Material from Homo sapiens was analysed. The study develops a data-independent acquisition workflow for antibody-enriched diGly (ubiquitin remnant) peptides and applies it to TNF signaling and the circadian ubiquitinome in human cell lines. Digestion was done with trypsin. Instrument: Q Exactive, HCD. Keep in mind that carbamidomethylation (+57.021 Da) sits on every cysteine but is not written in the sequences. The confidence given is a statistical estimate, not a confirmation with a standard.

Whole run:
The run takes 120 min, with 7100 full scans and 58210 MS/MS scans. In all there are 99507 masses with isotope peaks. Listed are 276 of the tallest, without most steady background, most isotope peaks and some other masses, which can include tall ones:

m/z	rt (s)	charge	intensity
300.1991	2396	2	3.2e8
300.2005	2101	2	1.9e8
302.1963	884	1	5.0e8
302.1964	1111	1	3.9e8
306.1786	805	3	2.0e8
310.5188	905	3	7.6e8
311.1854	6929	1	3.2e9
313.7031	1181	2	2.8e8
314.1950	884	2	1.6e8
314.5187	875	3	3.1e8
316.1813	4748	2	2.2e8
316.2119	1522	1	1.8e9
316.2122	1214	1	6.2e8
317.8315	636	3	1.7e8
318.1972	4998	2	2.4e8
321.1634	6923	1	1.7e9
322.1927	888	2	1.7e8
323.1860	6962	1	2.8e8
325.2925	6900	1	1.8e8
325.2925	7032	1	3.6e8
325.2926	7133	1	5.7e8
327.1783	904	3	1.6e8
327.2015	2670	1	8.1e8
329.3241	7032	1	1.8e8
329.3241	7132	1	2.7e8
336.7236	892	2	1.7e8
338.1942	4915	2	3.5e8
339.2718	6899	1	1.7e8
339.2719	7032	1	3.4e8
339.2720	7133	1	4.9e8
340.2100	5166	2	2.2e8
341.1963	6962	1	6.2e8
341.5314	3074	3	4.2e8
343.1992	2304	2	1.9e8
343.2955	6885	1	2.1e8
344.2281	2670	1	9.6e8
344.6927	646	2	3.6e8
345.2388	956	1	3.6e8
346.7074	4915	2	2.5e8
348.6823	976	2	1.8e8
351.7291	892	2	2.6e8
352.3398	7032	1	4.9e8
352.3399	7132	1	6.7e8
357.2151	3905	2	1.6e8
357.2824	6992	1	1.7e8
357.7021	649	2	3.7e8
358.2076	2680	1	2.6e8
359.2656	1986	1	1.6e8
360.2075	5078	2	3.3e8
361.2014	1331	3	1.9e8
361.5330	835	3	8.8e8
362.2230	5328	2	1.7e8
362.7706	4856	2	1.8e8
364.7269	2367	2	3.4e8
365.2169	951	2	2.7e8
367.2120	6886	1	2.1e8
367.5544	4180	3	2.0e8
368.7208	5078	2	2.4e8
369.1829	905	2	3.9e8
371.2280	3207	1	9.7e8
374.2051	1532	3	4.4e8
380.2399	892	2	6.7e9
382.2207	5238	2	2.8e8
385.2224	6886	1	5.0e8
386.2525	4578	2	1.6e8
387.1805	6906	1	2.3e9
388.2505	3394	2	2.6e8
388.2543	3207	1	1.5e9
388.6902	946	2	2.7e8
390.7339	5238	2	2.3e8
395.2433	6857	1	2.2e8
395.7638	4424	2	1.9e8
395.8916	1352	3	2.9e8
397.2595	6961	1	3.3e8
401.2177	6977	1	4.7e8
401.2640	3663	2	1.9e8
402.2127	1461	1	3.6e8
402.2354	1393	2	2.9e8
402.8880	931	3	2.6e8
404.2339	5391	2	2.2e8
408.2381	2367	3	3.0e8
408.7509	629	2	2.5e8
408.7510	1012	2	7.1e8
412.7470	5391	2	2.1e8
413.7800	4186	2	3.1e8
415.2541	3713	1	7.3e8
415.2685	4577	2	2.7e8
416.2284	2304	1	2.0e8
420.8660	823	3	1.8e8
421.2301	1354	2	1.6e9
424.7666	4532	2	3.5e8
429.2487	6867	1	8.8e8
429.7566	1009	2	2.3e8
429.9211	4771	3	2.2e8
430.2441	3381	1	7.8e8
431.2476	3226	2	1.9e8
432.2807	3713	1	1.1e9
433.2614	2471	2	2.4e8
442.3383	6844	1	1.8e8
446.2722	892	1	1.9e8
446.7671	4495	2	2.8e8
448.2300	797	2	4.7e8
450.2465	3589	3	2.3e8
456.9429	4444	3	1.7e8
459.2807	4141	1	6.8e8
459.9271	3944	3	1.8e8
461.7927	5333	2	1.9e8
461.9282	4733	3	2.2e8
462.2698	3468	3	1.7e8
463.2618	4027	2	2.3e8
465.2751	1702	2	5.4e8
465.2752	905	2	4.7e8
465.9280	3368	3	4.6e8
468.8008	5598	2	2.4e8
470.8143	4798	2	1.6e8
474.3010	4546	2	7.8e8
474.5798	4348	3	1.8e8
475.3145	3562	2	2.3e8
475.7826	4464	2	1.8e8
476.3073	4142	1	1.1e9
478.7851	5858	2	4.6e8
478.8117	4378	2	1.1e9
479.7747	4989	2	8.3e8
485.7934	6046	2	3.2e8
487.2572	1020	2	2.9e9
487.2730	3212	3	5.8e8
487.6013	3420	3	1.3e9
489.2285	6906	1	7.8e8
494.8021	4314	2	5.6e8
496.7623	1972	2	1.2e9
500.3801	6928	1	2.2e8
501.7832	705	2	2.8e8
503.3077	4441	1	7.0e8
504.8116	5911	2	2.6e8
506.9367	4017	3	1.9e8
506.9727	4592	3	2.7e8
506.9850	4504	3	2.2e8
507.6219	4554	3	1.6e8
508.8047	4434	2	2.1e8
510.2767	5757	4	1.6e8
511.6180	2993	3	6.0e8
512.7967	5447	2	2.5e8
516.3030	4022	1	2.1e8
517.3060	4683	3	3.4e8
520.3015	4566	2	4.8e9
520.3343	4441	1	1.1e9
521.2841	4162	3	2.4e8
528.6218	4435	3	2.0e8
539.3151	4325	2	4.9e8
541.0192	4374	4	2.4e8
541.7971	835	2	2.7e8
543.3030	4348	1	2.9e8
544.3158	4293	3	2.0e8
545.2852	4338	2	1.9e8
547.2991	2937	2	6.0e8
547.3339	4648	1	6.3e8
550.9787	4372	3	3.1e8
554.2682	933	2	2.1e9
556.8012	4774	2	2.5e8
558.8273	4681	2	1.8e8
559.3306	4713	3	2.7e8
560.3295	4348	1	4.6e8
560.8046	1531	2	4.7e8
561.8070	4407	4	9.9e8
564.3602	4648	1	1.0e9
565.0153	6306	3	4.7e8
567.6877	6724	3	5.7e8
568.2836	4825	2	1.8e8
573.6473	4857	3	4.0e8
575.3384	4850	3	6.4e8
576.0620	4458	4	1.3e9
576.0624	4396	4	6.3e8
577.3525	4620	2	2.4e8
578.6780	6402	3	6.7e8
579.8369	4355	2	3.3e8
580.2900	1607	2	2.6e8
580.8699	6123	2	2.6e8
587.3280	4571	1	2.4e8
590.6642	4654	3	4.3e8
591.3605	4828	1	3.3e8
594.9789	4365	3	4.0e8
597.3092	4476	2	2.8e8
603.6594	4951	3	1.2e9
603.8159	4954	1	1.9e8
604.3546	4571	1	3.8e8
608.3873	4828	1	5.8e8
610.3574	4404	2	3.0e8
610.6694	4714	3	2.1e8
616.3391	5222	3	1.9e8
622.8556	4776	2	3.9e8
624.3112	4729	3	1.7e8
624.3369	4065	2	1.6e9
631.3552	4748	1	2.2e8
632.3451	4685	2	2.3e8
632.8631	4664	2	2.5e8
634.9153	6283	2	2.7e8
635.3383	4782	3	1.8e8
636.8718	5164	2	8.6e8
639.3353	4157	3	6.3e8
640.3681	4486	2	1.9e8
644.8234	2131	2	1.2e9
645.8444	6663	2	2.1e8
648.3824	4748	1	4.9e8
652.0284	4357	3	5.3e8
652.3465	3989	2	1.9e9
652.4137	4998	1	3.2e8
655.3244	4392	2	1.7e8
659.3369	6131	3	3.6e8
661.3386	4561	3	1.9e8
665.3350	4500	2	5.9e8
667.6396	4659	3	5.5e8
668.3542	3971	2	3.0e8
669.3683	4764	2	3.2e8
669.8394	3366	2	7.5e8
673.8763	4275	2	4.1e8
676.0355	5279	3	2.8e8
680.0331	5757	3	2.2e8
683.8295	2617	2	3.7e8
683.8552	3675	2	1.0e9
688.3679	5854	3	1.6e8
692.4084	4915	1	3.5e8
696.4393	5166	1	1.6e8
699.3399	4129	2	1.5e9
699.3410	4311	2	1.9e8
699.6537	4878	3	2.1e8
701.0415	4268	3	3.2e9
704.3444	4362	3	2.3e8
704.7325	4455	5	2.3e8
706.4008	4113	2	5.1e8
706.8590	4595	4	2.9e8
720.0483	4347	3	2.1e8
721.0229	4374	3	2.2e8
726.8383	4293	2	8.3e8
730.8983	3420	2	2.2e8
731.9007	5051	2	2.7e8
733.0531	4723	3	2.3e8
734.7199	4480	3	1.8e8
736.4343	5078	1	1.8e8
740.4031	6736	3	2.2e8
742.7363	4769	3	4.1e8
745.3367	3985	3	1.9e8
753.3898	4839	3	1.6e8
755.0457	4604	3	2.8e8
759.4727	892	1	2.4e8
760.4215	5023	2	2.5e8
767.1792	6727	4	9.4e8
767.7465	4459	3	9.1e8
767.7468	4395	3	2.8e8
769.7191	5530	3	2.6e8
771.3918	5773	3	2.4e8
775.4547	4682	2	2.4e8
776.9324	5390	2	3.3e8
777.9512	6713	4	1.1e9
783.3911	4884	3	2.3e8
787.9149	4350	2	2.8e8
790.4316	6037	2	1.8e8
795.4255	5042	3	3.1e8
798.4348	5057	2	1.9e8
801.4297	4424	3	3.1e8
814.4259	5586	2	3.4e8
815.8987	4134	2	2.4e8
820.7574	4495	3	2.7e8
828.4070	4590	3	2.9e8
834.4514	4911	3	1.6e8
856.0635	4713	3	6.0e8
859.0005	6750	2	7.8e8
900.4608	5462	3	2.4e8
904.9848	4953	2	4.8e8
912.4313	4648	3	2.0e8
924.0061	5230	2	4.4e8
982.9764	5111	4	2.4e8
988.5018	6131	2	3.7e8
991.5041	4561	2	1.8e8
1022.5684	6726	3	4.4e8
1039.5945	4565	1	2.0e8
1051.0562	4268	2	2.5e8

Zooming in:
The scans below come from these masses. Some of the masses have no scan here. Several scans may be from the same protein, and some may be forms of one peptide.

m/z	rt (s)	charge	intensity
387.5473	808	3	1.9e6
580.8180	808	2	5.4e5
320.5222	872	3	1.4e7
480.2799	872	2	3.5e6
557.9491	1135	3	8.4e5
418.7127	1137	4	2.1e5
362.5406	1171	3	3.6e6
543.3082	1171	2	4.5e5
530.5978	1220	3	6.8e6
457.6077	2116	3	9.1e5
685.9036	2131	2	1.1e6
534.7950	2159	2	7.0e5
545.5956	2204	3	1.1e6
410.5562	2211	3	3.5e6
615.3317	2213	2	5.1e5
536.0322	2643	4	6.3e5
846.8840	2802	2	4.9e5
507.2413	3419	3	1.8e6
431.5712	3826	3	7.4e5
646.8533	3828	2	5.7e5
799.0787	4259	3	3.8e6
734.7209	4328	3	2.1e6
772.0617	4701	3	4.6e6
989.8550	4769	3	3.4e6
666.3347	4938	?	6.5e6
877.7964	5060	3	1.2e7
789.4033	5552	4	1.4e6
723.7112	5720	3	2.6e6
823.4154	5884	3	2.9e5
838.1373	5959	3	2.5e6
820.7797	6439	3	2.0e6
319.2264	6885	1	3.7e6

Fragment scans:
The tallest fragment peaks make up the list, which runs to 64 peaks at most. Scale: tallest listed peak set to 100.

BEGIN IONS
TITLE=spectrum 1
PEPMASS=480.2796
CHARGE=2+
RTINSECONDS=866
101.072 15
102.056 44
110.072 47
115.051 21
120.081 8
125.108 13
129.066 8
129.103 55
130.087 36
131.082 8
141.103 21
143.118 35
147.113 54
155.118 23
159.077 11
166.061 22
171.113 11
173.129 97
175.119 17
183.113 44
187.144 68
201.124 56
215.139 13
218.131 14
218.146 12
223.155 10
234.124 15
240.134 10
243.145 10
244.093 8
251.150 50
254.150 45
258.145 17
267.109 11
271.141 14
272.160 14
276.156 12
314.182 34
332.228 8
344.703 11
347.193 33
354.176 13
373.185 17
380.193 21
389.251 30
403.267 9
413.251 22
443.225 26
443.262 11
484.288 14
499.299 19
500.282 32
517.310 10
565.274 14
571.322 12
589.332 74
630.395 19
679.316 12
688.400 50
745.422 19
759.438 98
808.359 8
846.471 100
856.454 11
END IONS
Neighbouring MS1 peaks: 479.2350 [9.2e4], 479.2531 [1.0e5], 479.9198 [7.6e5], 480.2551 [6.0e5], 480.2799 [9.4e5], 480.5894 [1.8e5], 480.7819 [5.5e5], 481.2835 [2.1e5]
Leading candidate: LSAVK(gg)AEK, probability 99%
Assignments:
102.056	imm E
129.103	y1-H2O+
130.087	y1-NH3+
131.082	int SA-CO
143.118	int AV-CO
147.113	y1+
159.077	int SA
171.113	int AV
173.129	a2+
183.113	b2-H2O+
201.124	b2+
254.150	b3-H2O+
258.145	y2-H2O+
272.160	b3+
276.156	y2+
314.182	int K(gg)A
344.703	y5++
347.193	y3+
413.251	int AVK(gg)
443.225	int K(gg)AE
484.288	int AVK(gg)A
500.282	int SAVK(gg)
571.322	y4-H2O+
589.332	y4+
688.400	y5+
759.438	y6+
846.471	y7+

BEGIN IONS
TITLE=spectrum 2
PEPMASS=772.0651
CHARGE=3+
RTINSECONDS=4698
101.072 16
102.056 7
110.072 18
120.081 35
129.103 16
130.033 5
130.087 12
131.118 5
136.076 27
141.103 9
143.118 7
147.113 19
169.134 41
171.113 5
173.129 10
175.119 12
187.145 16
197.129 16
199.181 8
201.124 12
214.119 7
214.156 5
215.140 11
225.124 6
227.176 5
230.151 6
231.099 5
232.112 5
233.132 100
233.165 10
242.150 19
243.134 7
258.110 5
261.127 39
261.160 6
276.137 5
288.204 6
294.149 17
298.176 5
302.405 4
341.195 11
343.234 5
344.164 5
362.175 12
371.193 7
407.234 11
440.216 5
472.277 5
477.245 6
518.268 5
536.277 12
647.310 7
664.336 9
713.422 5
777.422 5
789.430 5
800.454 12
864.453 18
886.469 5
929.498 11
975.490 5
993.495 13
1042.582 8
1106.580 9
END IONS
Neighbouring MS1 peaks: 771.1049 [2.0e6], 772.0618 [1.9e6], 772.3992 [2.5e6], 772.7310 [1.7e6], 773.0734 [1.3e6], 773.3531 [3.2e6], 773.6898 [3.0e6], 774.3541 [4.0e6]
Leading candidate: M(ox)ITESK(gg)FLQLESLQELM(ox)K, probability 99%
Assignments:
101.072	imm Q
102.056	imm E
120.081	imm F
129.103	y1-H2O+
130.087	y1-NH3+
147.113	y1+
173.129	int SL-CO
187.145	int IT-CO
197.129	b2-CH4SO+
201.124	int SL
214.156	int LQ-CO
215.140	int IT
225.124	int LE-H2O
230.151	y2-CH4SO+
231.099	int TE
233.132	a2+
233.165	int FL-CO
242.150	int LQ
243.134	int LE
258.110	int QE
261.127	b2+
261.160	int FL
276.137	y2-H2O+
294.149	y2+
298.176	b3-CH4SO+
343.234	y3-CH4SO+
344.164	b3-H2O+
362.175	b3+
371.193	int QLE
407.234	y3+
472.277	y4-CH4SO+
477.245	int SK(gg)F
518.268	y4-H2O+
536.277	y4+
647.310	y5-NH3+
664.336	y5+
713.422	y6-CH4SO+
777.422	y6+
800.454	y7-CH4SO+
864.453	y7+
929.498	y8-CH4SO+
975.490	y8-H2O+
993.495	y8+
1042.582	y9-CH4SO+
1106.580	y9+

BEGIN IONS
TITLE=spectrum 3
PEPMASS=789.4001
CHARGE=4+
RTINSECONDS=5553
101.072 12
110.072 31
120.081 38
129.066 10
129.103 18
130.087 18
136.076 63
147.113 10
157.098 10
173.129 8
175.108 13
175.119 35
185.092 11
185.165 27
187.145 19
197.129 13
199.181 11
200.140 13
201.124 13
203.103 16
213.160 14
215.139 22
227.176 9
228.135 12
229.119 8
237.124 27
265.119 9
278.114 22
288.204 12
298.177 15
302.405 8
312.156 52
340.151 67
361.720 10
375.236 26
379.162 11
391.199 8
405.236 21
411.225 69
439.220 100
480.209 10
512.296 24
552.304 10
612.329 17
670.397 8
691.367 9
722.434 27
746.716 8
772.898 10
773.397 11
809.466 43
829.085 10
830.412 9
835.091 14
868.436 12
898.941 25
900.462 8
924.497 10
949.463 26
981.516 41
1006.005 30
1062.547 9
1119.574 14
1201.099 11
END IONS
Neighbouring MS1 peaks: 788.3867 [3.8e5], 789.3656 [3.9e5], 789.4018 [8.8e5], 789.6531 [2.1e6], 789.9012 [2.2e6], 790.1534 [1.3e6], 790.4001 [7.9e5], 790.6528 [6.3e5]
Leading candidate: (pyro)-QDIVLTTYNILTHDYGTK(gg)GDSPLHSIR, probability 99%
Assignments:
101.072	imm Q
110.072	imm H
136.076	imm Y
157.098	int SP-CO
173.129	int SI-CO
175.108	int TT-CO
175.119	y1+
185.092	int SP
185.165	int IV-CO
187.145	int LT-CO
197.129	int LT-H2O
199.181	int IL-CO
200.140	int NI-CO
201.124	int SI
203.103	int TT
213.160	int IV
215.139	int LT
227.176	int IL
228.135	int NI
229.119	int DI
237.124	int TY-CO
265.119	int TY
278.114	int YN
288.204	y2+
298.177	int SPL
312.156	a3+
340.151	b3+
361.720	y6++
375.236	y3+
379.162	int TYN
391.199	int YNI
405.236	y7++
411.225	a4+
439.220	b4+
480.209	int TTYN
512.296	y4+
552.304	b5+
612.329	y10++
691.367	y12++
722.434	y6+
746.716	y19+++
772.898	y13++
773.397	y13++ iso1
809.466	y7+
830.412	y14++
868.436	y22+++
898.941	y15++
924.497	y8+
949.463	y16++
981.516	y9+
1006.005	y17++
1062.547	y18++
1119.574	y19++
1201.099	y20++

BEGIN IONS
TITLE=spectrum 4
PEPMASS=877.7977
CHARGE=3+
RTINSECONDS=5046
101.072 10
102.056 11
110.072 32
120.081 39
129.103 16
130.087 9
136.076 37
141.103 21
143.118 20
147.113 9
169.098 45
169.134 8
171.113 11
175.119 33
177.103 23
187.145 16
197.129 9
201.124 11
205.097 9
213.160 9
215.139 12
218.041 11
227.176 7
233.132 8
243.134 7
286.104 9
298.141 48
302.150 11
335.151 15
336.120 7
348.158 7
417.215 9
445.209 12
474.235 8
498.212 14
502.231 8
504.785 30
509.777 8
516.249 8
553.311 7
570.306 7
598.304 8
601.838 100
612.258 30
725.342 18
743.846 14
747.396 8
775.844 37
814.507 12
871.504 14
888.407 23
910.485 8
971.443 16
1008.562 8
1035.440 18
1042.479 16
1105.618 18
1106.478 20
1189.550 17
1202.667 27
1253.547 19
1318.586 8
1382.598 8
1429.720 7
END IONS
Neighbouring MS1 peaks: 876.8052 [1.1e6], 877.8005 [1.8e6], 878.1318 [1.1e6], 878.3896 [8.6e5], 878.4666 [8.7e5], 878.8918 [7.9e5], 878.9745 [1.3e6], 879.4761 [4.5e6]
Leading candidate: M(ox)LSHLLQALDYGAPPHGGIALGLDR, probability 90%
Assignments:
101.072	imm Q
110.072	imm H
136.076	imm Y
175.119	y1+
197.129	b2-CH4SO+
233.132	a2+
336.120	int DYG
348.158	b3+
504.785	y10++
553.311	y11++
570.306	a5+
598.304	b5+
601.838	y12++
747.396	y15++
871.504	y9+
910.485	b8+
1008.562	y10+
1105.618	y11+
1202.667	y12+
1429.720	b13+
Probable co-eluting peptide: GFPAEFAM(ox)YLNYCR, charge 2, m/z 877.89; its peaks: b2+ 205.097, b3+ 302.150, y2+ 335.151, y3+ 498.212, b5+ 502.231, y4+ 612.258, y5+ 725.342, y6+ 888.407, y7+ 1035.440, y8+ 1106.478, y9+ 1253.547, y10+ 1382.598

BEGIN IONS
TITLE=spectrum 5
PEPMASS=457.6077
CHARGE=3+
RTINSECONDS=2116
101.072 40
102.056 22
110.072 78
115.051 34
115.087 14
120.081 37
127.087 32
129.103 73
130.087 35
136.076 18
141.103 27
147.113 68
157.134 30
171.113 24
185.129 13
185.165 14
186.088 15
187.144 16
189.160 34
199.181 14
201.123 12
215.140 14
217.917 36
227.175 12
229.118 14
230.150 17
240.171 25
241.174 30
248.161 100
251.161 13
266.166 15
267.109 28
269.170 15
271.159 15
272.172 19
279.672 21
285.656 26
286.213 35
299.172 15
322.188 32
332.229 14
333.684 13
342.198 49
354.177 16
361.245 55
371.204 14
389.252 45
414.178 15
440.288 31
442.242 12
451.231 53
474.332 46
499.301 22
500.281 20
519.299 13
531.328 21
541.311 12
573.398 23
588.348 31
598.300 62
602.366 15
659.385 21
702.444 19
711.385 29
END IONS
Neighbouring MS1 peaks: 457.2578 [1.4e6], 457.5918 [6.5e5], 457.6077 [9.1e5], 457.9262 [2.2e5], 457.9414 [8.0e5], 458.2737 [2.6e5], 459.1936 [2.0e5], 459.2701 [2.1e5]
Leading candidate: LGQK(gg)QEVIITK, probability 99%
Assignments:
101.072	imm Q
102.056	imm E
129.103	y1-H2O+
130.087	y1-NH3+
147.113	y1+
171.113	b2+
230.150	y2-H2O+
248.161	y2+
271.159	b4++
299.172	b3+
361.245	y3+
474.332	y4+
541.311	b4+
573.398	y5+
702.444	y6+

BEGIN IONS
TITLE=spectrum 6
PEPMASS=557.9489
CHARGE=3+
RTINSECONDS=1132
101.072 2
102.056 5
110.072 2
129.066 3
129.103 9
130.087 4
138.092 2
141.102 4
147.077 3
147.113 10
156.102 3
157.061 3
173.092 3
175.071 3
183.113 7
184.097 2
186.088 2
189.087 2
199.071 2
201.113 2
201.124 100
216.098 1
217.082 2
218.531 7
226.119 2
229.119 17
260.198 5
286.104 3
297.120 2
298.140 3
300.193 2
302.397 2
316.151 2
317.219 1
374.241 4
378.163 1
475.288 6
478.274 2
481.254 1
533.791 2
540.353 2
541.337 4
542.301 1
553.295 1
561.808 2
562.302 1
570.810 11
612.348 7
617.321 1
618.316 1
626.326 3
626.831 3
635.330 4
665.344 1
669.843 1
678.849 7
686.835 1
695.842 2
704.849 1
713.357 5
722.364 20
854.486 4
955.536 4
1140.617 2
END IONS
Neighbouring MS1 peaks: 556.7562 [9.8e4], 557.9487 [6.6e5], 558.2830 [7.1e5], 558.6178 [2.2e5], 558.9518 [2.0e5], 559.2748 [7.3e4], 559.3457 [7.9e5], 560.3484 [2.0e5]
Leading candidate: DLSSEGQTK(gg)HTNLK, probability 99%
Assignments:
101.072	imm Q
102.056	imm E
110.072	imm H
129.103	y1-H2O+
130.087	y1-NH3+
147.077	int SS-CO
147.113	y1+
157.061	int SS-H2O
175.071	int SS
186.088	int GQ
189.087	int SE-CO
199.071	int SE-H2O
201.124	a2+
216.098	int TN
217.082	int SE
229.119	b2+
260.198	y2+
298.140	b3-H2O+
316.151	b3+
374.241	y3+
475.288	y4+
478.274	y7++
481.254	int TK(gg)H
533.791	y8-NH3++
542.301	y8++
561.808	y9-H2O++
562.302	y9-NH3++
570.810	y9++
612.348	y5+
626.326	y10-H2O++
626.831	y10-H2O++ iso1
635.330	y10++
669.843	y11-H2O++
678.849	y11++
713.357	y12-H2O++
722.364	y12++
854.486	y6+
955.536	y7+
1140.617	y9+

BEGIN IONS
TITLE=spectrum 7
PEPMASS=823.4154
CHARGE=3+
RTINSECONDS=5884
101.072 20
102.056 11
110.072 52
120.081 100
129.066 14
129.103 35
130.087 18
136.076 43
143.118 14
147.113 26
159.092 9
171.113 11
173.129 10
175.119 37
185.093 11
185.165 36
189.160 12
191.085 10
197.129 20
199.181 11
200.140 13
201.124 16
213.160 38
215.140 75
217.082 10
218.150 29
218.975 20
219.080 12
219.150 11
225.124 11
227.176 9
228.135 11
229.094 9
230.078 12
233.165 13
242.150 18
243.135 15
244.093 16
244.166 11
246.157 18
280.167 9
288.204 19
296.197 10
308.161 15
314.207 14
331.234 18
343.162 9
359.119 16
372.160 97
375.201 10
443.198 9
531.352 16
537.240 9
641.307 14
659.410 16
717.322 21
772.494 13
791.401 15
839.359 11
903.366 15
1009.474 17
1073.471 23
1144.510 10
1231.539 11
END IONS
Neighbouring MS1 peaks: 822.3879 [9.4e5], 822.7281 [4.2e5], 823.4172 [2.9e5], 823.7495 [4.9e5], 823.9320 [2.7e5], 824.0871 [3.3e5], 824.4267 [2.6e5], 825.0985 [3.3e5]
Leading candidate: EIM(ox)AEDDQVFLM(ox)K(gg)LQSLLAK, probability 90%
Assignments:
101.072	imm Q
102.056	a1+
120.081	imm F
129.103	y1-H2O+
130.087	y1-NH3+
147.113	y1+
200.140	y2-H2O+
201.124	y2-NH3+
215.140	a2+
218.150	y2+
225.124	b2-H2O+
243.135	b2+
314.207	y3-NH3+
331.234	y3+
343.162	int DQV
359.119	int DDQ
372.160	b3-H2O+
375.201	int QVF
443.198	b4-H2O+
531.352	y5+
659.410	y6+
772.494	y7+

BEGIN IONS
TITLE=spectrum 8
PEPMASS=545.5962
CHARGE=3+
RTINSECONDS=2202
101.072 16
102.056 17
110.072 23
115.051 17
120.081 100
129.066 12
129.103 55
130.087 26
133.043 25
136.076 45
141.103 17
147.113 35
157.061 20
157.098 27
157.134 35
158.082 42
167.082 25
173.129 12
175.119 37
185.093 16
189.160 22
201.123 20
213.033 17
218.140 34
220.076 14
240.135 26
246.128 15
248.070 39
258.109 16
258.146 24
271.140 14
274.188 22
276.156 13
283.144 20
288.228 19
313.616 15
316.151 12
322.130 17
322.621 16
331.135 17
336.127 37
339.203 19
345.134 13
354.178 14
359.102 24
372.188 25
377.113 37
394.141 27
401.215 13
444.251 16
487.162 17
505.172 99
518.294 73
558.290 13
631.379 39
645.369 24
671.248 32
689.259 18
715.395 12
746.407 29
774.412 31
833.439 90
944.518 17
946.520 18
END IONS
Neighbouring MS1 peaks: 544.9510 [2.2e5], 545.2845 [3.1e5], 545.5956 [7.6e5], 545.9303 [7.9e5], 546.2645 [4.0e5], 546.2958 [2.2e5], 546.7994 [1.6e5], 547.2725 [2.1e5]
Leading candidate: CSEQPSISDIK(gg)EK, probability 99%
Assignments:
101.072	imm Q
102.056	imm E
129.103	y1-H2O+
130.087	y1-NH3+
133.043	a1+
147.113	y1+
220.076	a2+
248.070	b2+
258.146	y2-H2O+
276.156	y2+
316.151	int ISD
359.102	b3-H2O+
377.113	b3+
487.162	b4-H2O+
505.172	b4+
518.294	y3+
558.290	int SDIK(gg)
631.379	y4+
671.248	b6-H2O+
689.259	b6+
746.407	y5+
833.439	y6+
946.520	y7+

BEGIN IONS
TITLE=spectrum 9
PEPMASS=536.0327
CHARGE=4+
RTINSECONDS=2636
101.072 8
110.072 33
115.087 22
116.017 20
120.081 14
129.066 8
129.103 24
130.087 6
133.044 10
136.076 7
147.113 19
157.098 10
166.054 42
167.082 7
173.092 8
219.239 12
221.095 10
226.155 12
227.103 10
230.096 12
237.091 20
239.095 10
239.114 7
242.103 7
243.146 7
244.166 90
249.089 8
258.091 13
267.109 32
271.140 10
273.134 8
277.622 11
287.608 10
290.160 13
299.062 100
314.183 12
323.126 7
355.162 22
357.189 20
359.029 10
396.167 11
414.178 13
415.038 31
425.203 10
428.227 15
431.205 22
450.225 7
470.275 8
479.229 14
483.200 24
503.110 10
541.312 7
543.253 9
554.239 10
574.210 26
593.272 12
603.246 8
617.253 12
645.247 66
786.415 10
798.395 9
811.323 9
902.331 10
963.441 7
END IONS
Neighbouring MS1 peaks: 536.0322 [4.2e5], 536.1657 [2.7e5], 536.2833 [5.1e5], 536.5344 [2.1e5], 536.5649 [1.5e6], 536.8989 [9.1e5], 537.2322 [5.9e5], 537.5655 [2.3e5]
Leading candidate: M(ox)TPEQLAIK(gg)NVGK(gg)QDPK, probability 35%; something else, probability 65%
Assignments:
101.072	imm Q
129.103	y1-H2O+
130.087	y1-NH3+
147.113	y1+
221.095	a2+
226.155	y2-H2O+
244.166	y2+
249.089	b2+
603.246	b5+
786.415	y6+

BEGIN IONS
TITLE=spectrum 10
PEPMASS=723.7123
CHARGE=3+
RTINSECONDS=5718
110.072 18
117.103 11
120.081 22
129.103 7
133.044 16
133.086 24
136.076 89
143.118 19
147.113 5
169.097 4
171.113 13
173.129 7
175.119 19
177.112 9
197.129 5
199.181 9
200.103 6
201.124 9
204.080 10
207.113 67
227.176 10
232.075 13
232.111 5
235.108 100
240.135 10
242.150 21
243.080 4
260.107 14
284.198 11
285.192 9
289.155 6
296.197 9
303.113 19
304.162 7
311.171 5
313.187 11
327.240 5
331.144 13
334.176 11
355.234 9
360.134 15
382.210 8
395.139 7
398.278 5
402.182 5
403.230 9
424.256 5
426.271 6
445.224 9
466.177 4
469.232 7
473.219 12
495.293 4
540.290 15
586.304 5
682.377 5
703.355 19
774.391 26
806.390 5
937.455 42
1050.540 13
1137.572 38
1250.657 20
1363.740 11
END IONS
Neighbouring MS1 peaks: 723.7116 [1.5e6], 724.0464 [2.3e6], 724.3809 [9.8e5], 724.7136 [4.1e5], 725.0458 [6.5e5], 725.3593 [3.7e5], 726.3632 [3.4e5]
Leading candidate: YAVCAAGILLSIYAYHVER, probability 99%
Assignments:
110.072	imm H
133.044	imm C(cam)
136.076	imm Y
143.118	int AV-CO
171.113	int AV
173.129	int LS-CO
175.119	y1+
199.181	int IL-CO
200.103	int AAG
201.124	int LS
204.080	int CA-CO
207.113	a2+
227.176	int IL
232.075	int CA
232.111	int VC-CO
235.108	b2+
242.150	int AGI
260.107	int VC
284.198	int GIL
303.113	int CAA
304.162	y2+
313.187	int AAGI
331.144	int AVC
334.176	b3+
355.234	int AGIL
360.134	int CAAG
402.182	int AVCA
403.230	y3+
469.232	y7++
540.290	y4+
682.377	y11++
703.355	y5+
774.391	y6+
806.390	b8+
937.455	y7+
1050.540	y8+
1137.572	y9+
1250.657	y10+
1363.740	y11+

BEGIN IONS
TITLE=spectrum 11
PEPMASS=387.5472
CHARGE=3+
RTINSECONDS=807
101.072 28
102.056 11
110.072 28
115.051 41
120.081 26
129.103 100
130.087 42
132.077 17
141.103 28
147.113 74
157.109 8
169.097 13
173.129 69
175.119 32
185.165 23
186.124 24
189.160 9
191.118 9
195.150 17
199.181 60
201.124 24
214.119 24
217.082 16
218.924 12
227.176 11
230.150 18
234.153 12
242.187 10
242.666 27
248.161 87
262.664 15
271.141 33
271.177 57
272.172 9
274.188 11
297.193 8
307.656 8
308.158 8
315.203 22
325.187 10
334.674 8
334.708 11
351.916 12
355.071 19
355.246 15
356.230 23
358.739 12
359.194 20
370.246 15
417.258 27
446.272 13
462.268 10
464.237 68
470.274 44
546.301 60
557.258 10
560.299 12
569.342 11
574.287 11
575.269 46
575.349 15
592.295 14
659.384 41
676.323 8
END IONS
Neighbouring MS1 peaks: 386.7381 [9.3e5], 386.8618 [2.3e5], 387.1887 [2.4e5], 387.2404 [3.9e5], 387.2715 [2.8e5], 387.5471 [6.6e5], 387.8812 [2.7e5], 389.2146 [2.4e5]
Leading candidate: LK(gg)NVQSETK, probability 99%
Assignments:
101.072	imm Q
102.056	imm E
129.103	y1-H2O+
130.087	y1-NH3+
147.113	y1+
230.150	y2-H2O+
248.161	y2+
356.230	b2+
359.194	y3-H2O+
464.237	y4+
470.274	b3+
569.342	b4+
574.287	y5-H2O+
575.269	y5-NH3+
592.295	y5+

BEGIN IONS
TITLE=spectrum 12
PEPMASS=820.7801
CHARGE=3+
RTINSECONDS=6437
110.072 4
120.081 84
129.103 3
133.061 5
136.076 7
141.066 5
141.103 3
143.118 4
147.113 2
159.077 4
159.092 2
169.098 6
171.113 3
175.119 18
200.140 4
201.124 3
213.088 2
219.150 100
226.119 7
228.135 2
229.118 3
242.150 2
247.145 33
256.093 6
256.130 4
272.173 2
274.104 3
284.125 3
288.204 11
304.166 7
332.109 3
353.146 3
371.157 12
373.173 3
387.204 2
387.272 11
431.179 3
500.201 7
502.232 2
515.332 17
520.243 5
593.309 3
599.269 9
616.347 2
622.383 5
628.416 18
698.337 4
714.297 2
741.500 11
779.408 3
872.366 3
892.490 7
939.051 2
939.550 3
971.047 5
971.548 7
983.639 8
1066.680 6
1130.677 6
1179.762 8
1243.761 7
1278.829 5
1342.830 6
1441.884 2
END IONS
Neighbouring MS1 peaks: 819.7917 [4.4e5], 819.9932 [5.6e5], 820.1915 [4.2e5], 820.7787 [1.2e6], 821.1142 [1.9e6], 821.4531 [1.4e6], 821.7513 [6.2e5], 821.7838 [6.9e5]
Leading candidate: FVGTDPASDEVVLM(ox)K(gg)ILQVLR, probability 99%
Assignments:
120.081	imm F
141.066	int GT-H2O
141.103	int PA-CO
159.077	int GT
169.098	int PA
175.119	y1+
200.140	int QV-CO
201.124	int EV-CO
213.088	int DP
219.150	a2+
228.135	int QV
229.118	int EV
242.150	int LQ
247.145	b2+
256.093	int GTD-H2O
256.130	int PAS
274.104	int GTD
284.125	int DPA
288.204	y2+
304.166	b3+
332.109	int SDE
371.157	int GTDP
373.173	int VGTD
387.204	b4-H2O+
387.272	y3+
431.179	int SDEV
500.201	int PASDE
502.232	b5-H2O+
515.332	y4+
520.243	b5+
599.269	int PASDEV
616.347	int LM(ox)K(gg)I
622.383	y9++
628.416	y5+
741.500	y6+
939.051	y16-CH4SO++
939.550	y16-CH4SO++ iso1
971.047	y16++
971.548	y16++ iso1
983.639	y7+
1066.680	y8-CH4SO+
1130.677	y8+
1179.762	y9-CH4SO+
1243.761	y9+
1278.829	y10-CH4SO+
1342.830	y10+
1441.884	y11+

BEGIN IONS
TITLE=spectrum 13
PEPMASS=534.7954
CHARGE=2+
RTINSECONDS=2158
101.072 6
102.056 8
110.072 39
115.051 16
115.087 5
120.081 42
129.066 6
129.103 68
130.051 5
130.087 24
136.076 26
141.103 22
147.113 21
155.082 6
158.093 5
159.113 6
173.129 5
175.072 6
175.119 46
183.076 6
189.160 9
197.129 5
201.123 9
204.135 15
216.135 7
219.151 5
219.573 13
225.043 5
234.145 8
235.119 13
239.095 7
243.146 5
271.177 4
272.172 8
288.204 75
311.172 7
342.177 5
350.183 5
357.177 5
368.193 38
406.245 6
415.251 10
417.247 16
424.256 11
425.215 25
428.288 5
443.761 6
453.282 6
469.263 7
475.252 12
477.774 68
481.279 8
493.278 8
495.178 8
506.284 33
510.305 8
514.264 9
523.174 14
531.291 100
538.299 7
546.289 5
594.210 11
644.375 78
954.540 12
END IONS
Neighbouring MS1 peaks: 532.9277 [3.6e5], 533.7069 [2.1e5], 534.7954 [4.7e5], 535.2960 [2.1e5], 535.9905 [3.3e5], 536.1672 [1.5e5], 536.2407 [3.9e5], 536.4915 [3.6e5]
Leading candidate: (pyro)-QAK(gg)INEIR, probability 99%
Assignments:
101.072	imm Q
102.056	imm E
155.082	a2+
158.093	y1-NH3+
175.119	y1+
183.076	b2+
271.177	y2-NH3+
288.204	y2+
357.177	int INE
417.247	y3+
425.215	b3+
443.761	y6++
510.305	a4+
514.264	y4-NH3+
531.291	y4+
538.299	b4+
644.375	y5+

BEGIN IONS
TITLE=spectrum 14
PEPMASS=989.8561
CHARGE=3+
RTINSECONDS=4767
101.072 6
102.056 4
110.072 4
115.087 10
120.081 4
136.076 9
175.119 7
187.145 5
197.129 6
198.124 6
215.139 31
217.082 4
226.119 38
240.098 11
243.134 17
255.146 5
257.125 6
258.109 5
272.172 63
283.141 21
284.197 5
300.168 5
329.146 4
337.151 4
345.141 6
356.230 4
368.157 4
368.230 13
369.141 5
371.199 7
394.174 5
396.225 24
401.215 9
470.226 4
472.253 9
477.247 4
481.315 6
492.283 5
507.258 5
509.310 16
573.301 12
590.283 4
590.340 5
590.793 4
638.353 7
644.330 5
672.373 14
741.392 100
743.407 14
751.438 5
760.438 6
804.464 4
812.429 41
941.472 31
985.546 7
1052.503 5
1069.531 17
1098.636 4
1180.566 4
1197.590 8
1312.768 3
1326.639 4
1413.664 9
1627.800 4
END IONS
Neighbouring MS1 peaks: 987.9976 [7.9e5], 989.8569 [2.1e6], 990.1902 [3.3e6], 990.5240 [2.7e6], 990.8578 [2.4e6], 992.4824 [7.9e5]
Leading candidate: LEPQGLLYAK(gg)LTLSEQQEAPATAEPR, probability 99%
Assignments:
101.072	imm Q
102.056	imm E
136.076	imm Y
175.119	y1+
198.124	int PQ-CO
215.139	a2+
217.082	int SE
226.119	int PQ
240.098	int EQ-H2O
243.134	b2+
255.146	y2-NH3+
257.125	int QQ
258.109	int EQ
272.172	y2+
283.141	int PQG
284.197	int GLL
329.146	int QEA
345.141	int SEQ
356.230	int K(gg)L
371.199	y7++
396.225	int PQGL
401.215	y3+
470.226	int PATAE
472.253	y4+
477.247	int YAK(gg)
507.258	b5-H2O+
509.310	int PQGLL
573.301	y5+
638.353	b6+
672.373	int PQGLLY
741.392	y7+
751.438	b7+
812.429	y8+
941.472	y9+
985.546	b9+
1052.503	y10-NH3+
1069.531	y10+
1180.566	y11-NH3+
1197.590	y11+
1326.639	y12+
1413.664	y13+
1627.800	y15+

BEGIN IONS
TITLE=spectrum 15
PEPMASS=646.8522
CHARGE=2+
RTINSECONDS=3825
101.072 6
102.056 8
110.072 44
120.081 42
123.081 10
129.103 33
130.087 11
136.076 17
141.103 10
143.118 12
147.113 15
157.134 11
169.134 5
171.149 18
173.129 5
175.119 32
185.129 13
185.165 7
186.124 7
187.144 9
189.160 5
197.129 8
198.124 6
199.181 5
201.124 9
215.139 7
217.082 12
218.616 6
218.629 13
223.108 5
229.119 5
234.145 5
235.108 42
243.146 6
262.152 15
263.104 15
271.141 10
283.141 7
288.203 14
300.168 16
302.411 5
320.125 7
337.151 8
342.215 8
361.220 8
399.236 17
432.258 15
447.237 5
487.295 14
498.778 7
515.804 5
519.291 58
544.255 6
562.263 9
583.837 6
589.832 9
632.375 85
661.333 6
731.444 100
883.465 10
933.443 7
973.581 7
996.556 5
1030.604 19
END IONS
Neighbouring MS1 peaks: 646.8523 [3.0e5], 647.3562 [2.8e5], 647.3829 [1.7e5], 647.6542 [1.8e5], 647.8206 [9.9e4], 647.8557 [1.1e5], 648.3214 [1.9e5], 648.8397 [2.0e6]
Leading candidate: DFGK(gg)VISAVSR, probability 99%
Assignments:
120.081	imm F
173.129	int IS-CO
175.119	y1+
201.124	int IS
235.108	a2+
262.152	y2+
263.104	b2+
300.168	int GK(gg)
320.125	b3+
342.215	int K(gg)V
361.220	y3+
399.236	int GK(gg)V
432.258	y4+
447.237	int FGK(gg)
487.295	y8++
515.804	y9++
519.291	y5+
544.255	b4-H2O+
562.263	b4+
632.375	y6+
661.333	b5+
731.444	y7+
973.581	y8+
1030.604	y9+

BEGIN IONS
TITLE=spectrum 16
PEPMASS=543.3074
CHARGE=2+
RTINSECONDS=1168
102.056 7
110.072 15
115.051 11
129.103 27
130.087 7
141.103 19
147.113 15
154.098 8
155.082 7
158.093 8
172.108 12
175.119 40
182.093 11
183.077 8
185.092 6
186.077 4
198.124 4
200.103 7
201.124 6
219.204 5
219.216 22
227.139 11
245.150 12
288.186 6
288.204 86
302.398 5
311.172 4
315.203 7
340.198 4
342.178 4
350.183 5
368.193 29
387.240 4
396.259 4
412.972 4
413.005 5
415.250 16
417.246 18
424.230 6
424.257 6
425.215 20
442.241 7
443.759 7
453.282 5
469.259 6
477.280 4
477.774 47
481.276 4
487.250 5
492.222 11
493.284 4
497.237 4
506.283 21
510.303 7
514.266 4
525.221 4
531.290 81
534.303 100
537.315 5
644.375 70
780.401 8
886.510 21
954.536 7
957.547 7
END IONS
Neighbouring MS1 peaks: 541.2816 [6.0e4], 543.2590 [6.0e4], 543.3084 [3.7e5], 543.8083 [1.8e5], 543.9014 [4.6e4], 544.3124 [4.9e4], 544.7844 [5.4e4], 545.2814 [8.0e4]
Against scan 13, the neutral mass is about 17.02 Da heavier. Recurring here: scan 13's y1+, y2+, y3+, y4+, y5+ and y6++. Moved by the same mass: that scan's b2+ to 200.103, b3+ to 442.241.
Leading candidate: QAK(gg)INEIR, probability 99%
Assignments:
102.056	imm E
158.093	y1-NH3+
172.108	a2+
175.119	y1+
182.093	b2-H2O+
183.077	b2-NH3+
200.103	b2+
288.204	y2+
417.246	y3+
424.230	b3-H2O+
425.215	b3-NH3+
442.241	b3+
443.759	y6++
514.266	y4-NH3+
531.290	y4+
534.303	prec-H2O++
537.315	b4-H2O+
644.375	y5+
780.401	b6-H2O+
886.510	y6+
957.547	y7+

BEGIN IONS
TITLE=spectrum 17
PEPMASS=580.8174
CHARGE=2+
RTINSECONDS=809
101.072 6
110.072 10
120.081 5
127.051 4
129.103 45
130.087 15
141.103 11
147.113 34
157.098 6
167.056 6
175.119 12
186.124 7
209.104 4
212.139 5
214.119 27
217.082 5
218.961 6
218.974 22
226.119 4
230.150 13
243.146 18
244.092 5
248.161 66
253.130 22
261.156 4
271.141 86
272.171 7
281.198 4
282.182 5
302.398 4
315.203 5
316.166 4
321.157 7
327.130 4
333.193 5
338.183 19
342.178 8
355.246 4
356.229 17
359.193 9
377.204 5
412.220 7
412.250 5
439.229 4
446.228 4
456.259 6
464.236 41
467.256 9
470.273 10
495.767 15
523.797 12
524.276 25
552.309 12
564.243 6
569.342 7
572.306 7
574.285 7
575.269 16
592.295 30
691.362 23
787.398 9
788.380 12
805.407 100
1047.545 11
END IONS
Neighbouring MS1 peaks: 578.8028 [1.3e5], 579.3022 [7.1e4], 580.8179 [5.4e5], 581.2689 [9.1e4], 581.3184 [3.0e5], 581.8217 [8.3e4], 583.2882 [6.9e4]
Same neutral mass as scan 11, at another charge and at about the same time. The peaks in common include that scan's b2+, b3+, b4+, y1+, y2+, y4+ and y5+.
Leading candidate: LK(gg)NVQSETK, probability 99%
Assignments:
101.072	imm Q
129.103	y1-H2O+
130.087	y1-NH3+
147.113	y1+
186.124	int NV-CO
214.119	int NV
217.082	int SE
230.150	y2-H2O+
248.161	y2+
342.178	int NVQ
356.229	b2+
359.193	y3-H2O+
377.204	y3+
446.228	y4-H2O+
456.259	int K(gg)NV
464.236	y4+
470.273	b3+
524.276	y8++
569.342	b4+
572.306	prec-NH3++
574.285	y5-H2O+
575.269	y5-NH3+
592.295	y5+
691.362	y6+
787.398	y7-H2O+
788.380	y7-NH3+
805.407	y7+
1047.545	y8+

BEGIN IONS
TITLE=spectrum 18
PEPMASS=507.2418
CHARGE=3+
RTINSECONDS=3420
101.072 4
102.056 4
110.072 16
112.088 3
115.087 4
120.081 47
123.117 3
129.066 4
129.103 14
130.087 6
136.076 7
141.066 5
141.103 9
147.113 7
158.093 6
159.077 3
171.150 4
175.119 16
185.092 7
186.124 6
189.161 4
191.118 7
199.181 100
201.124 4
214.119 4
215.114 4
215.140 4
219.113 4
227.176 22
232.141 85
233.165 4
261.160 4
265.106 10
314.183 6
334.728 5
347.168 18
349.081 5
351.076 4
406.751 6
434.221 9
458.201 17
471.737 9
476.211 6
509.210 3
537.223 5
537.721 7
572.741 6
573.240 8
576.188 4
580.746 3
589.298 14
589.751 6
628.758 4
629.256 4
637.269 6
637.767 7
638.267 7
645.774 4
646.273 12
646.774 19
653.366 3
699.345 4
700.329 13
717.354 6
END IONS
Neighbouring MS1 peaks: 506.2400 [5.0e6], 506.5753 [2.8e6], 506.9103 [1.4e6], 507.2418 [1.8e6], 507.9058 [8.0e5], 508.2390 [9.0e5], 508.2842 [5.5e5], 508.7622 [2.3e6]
Leading candidate: unidentified

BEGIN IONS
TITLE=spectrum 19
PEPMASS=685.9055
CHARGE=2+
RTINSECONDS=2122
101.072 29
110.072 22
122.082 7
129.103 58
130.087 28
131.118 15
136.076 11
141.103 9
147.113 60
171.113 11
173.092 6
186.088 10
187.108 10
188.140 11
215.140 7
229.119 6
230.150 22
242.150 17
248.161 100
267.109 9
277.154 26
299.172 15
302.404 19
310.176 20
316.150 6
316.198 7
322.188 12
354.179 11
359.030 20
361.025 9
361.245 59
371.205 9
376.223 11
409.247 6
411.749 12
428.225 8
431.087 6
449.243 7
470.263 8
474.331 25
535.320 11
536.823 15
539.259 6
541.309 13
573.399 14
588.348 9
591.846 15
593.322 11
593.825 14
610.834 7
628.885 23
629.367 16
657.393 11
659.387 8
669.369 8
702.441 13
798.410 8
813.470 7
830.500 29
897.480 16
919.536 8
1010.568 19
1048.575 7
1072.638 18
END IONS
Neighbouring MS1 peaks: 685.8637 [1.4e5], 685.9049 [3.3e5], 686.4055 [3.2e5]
The same neutral mass as scan 5, at another charge and at about the same time. The peaks in common include scan 5's b3+, b4+, y1+, y2+, y3+, y4+, y5+ and y6+.
Leading candidate: LGQK(gg)QEVIITK, probability 99%
Assignments:
101.072	imm Q
129.103	y1-H2O+
130.087	y1-NH3+
147.113	y1+
171.113	b2+
186.088	int GQ
215.140	int IT
229.119	int EV
230.150	y2-H2O+
248.161	y2+
299.172	b3+
361.245	y3+
371.205	int QK(gg)
428.225	int GQK(gg)
449.243	b7++
470.263	int QEVI
474.331	y4+
536.823	y8++
541.309	b4+
573.399	y5+
591.846	y9-H2O++
629.367	y10++
669.369	b5+
702.441	y6+
798.410	b6+
813.470	y7-NH3+
830.500	y7+
897.480	b7+
1010.568	b8+
1072.638	y8+

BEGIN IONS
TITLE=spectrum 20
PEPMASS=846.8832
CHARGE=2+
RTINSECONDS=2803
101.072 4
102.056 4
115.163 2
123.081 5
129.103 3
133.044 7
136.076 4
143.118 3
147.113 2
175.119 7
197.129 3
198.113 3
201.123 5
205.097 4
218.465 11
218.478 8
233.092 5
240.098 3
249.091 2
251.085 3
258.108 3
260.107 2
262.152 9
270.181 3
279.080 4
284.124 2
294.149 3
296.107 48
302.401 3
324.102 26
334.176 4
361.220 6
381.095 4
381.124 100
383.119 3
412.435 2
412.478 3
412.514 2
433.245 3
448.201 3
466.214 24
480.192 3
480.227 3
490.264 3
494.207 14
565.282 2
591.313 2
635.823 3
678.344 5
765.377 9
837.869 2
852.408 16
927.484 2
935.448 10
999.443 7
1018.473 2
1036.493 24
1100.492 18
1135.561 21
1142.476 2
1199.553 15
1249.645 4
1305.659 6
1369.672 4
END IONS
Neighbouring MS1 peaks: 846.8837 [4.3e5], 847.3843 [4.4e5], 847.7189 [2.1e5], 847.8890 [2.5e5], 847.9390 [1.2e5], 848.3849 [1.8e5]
Leading candidate: CYGIVTM(ox)SSSTEVSR, probability 99%
Assignments:
102.056	imm E
133.044	a1+
136.076	imm Y
175.119	y1+
201.123	int VT
249.091	int TM(ox)
262.152	y2+
270.181	int GIV
296.107	a2+
324.102	b2+
334.176	int YGI
361.220	y3+
381.124	b3+
433.245	int YGIV
466.214	a4+
490.264	y4+
494.207	b4+
591.313	y5+
678.344	y6+
765.377	y7+
852.408	y8+
935.448	y9-CH4SO+
999.443	y9+
1036.493	y10-CH4SO+
1100.492	y10+
1135.561	y11-CH4SO+
1199.553	y11+
1369.672	y13+

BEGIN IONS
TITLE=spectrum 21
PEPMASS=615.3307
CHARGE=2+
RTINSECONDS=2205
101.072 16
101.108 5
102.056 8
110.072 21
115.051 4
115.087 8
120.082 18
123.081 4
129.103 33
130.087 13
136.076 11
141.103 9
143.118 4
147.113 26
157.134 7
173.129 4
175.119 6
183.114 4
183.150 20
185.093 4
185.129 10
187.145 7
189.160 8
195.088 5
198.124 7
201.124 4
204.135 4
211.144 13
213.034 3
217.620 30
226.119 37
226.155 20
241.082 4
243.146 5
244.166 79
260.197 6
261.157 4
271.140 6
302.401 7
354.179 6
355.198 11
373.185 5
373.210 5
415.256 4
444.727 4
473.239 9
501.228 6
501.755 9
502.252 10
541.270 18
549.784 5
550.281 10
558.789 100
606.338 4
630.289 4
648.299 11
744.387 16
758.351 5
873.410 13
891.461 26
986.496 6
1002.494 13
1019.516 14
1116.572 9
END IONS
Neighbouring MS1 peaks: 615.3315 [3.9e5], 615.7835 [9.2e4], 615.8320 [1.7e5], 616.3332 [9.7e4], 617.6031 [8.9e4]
Leading candidate: LPQFK(gg)EEPK, probability 99%
Assignments:
101.072	imm Q
101.108	imm K
102.056	imm E
120.082	imm F
129.103	y1-H2O+
130.087	y1-NH3+
147.113	y1+
183.150	a2+
198.124	int PQ-CO
211.144	b2+
226.119	int PQ
226.155	y2-H2O+
244.166	y2+
355.198	y3-H2O+
373.185	int PQF
373.210	y3+
501.228	int K(gg)EE
502.252	y4+
549.784	y8-H2O++
550.281	y8-NH3++
558.789	y8++
648.299	int FK(gg)EE
744.387	y5+
873.410	int PQFK(gg)EE
891.461	y6+
986.496	b7+
1002.494	y7-NH3+
1019.516	y7+
1116.572	y8+

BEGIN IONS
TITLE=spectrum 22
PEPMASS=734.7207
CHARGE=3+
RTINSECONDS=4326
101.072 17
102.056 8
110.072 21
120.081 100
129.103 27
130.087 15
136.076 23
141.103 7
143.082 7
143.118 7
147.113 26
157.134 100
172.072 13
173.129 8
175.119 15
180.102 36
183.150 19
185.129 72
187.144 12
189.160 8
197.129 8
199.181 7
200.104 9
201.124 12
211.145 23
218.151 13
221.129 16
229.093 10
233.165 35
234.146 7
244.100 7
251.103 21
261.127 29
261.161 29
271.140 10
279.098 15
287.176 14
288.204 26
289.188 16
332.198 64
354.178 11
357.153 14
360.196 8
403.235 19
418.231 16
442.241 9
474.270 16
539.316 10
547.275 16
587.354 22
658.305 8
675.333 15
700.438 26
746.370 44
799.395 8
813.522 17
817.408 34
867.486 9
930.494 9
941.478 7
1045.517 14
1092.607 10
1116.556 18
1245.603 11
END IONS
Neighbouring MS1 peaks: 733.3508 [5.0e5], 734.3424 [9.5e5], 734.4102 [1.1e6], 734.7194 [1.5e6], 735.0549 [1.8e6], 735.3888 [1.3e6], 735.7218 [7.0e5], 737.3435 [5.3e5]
Leading candidate: AIFLAAQK(gg)EADLAAQEEAAK, probability 99%
Assignments:
101.072	imm Q
102.056	imm E
120.081	imm F
129.103	y1-H2O+
130.087	y1-NH3+
143.082	int AA
147.113	y1+
157.134	a2+
185.129	b2+
200.104	int AQ
201.124	y2-NH3+
218.151	y2+
233.165	int IF-CO
261.161	int IF
271.140	int AAQ
289.188	y3+
332.198	b3+
403.235	int FLAA
418.231	y4+
442.241	int AQK(gg)
547.275	y5+
587.354	b6+
658.305	y6-NH3+
675.333	y6+
746.370	y7+
799.395	y8-H2O+
817.408	y8+
930.494	y9+
1045.517	y10+
1116.556	y11+
1245.603	y12+

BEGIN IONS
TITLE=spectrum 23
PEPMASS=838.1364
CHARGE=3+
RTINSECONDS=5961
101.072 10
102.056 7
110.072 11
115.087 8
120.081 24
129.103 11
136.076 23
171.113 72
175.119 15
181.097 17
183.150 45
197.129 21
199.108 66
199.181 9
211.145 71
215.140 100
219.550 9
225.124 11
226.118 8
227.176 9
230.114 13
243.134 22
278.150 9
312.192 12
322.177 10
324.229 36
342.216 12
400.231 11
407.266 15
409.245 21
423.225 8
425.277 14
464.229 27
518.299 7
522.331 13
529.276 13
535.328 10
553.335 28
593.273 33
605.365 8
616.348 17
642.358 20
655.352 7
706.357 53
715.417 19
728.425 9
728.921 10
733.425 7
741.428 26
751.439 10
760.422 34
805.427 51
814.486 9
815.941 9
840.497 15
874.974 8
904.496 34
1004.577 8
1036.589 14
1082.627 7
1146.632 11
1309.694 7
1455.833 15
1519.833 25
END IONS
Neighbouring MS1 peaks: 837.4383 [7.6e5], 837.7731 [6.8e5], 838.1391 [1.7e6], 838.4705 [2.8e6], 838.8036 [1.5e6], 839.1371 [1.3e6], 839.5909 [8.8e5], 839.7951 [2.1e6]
Leading candidate: ELPTPLITQPLYK(gg)VVLEAM(ox)AR, probability 99%
Assignments:
101.072	imm Q
102.056	a1+
136.076	imm Y
171.113	int PT-CO
175.119	y1+
181.097	int PT-H2O
183.150	int LP-CO
199.108	int PT
199.181	int LI-CO
211.145	int LP
215.140	a2+
225.124	b2-H2O+
226.118	int QP
227.176	int LI
230.114	int TQ
243.134	b2+
312.192	a3+
322.177	b3-H2O+
324.229	int PLI
342.216	int K(gg)V
400.231	y4-CH4SO+
409.245	int LPTP
423.225	b4-H2O+
425.277	int TPLI
464.229	y4+
522.331	int PTPLI
529.276	y5-CH4SO+
553.335	int PLITQ
593.273	y5+
616.348	int PLYK(gg)
642.358	y6-CH4SO+
655.352	y10++
706.357	y6+
715.417	int PLYK(gg)V
728.425	y12-CH4SO++
728.921	y12-CH4SO++ iso1
741.428	y7-CH4SO+
760.422	y12++
805.427	y7+
814.486	int PLYK(gg)VV
815.941	y13-NH3++
840.497	y8-CH4SO+
874.974	y14++
904.496	y8+
1036.589	y17++
1146.632	y9+
1309.694	y10+
1455.833	y12-CH4SO+
1519.833	y12+

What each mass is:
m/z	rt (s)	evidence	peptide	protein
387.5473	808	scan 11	LK(gg)NVQSETK	HLTF
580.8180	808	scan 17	LK(gg)NVQSETK	HLTF
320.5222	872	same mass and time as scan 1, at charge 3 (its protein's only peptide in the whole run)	LSAVK(gg)AEK	CEP135 (rests on one peptide)
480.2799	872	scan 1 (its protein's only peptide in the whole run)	LSAVK(gg)AEK	CEP135 (rests on one peptide)
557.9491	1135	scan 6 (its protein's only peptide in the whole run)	DLSSEGQTK(gg)HTNLK	CENPQ (rests on one peptide)
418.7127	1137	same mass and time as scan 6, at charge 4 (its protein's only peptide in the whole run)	DLSSEGQTK(gg)HTNLK	CENPQ (rests on one peptide)
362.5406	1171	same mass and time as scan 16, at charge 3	QAK(gg)INEIR	HLTF
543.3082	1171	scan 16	QAK(gg)INEIR	HLTF
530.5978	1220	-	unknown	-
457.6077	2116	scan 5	LGQK(gg)QEVIITK	HLTF
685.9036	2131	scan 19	LGQK(gg)QEVIITK	HLTF
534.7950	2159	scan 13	(pyro)-QAK(gg)INEIR	HLTF
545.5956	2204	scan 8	CSEQPSISDIK(gg)EK	HLTF
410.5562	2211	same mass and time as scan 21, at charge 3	LPQFK(gg)EEPK	GBF1
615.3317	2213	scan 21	LPQFK(gg)EEPK	GBF1
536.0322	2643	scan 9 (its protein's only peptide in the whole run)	M(ox)TPEQLAIK(gg)NVGK(gg)QDPK (only a guess)	PSMD14, if the peptide is right (rests on one peptide)
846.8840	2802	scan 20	CYGIVTM(ox)SSSTEVSR	SLTM
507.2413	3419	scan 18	unknown	-
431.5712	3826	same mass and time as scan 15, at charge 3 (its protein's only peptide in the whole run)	DFGK(gg)VISAVSR	VAV2 (rests on one peptide)
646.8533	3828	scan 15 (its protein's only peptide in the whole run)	DFGK(gg)VISAVSR	VAV2 (rests on one peptide)
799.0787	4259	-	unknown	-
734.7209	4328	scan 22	AIFLAAQK(gg)EADLAAQEEAAK	MRPL11
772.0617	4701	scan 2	M(ox)ITESK(gg)FLQLESLQELM(ox)K	GBF1
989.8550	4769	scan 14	LEPQGLLYAK(gg)LTLSEQQEAPATAEPR	SYDE1
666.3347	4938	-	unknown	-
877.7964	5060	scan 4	M(ox)LSHLLQALDYGAPPHGGIALGLDR	DARS2
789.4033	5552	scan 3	(pyro)-QDIVLTTYNILTHDYGTK(gg)GDSPLHSIR	HLTF
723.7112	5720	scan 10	YAVCAAGILLSIYAYHVER	VKORC1L1
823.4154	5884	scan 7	EIM(ox)AEDDQVFLM(ox)K(gg)LQSLLAK	DYNC1LI1
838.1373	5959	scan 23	ELPTPLITQPLYK(gg)VVLEAM(ox)AR	SYDE1
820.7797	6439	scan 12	FVGTDPASDEVVLM(ox)K(gg)ILQVLR	GBF1
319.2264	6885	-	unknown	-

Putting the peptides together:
- Scans 2, 12 and 21: 3 peptides of Golgi-specific brefeldin A-resistance guanine nucleotide exchange factor 1 (GBF1, Q92538). These scans cover residues 121-141, 196-204 and 1120-1137 of its 1860 residues.
- Scans 3, 5, 8, 11, 13, 16, 17 and 19: 5 peptides of Helicase-like transcription factor (HLTF, Q14527). These scans cover residues 360-372, 416-424, 524-550, 949-959 and 997-1004 of its 1009 residues.
- Scans 14 and 23: 2 peptides of Rho GTPase-activating protein SYDE1 (SYDE1, Q6ZW31). These scans cover residues 369-394 and 481-501 of its 735 residues.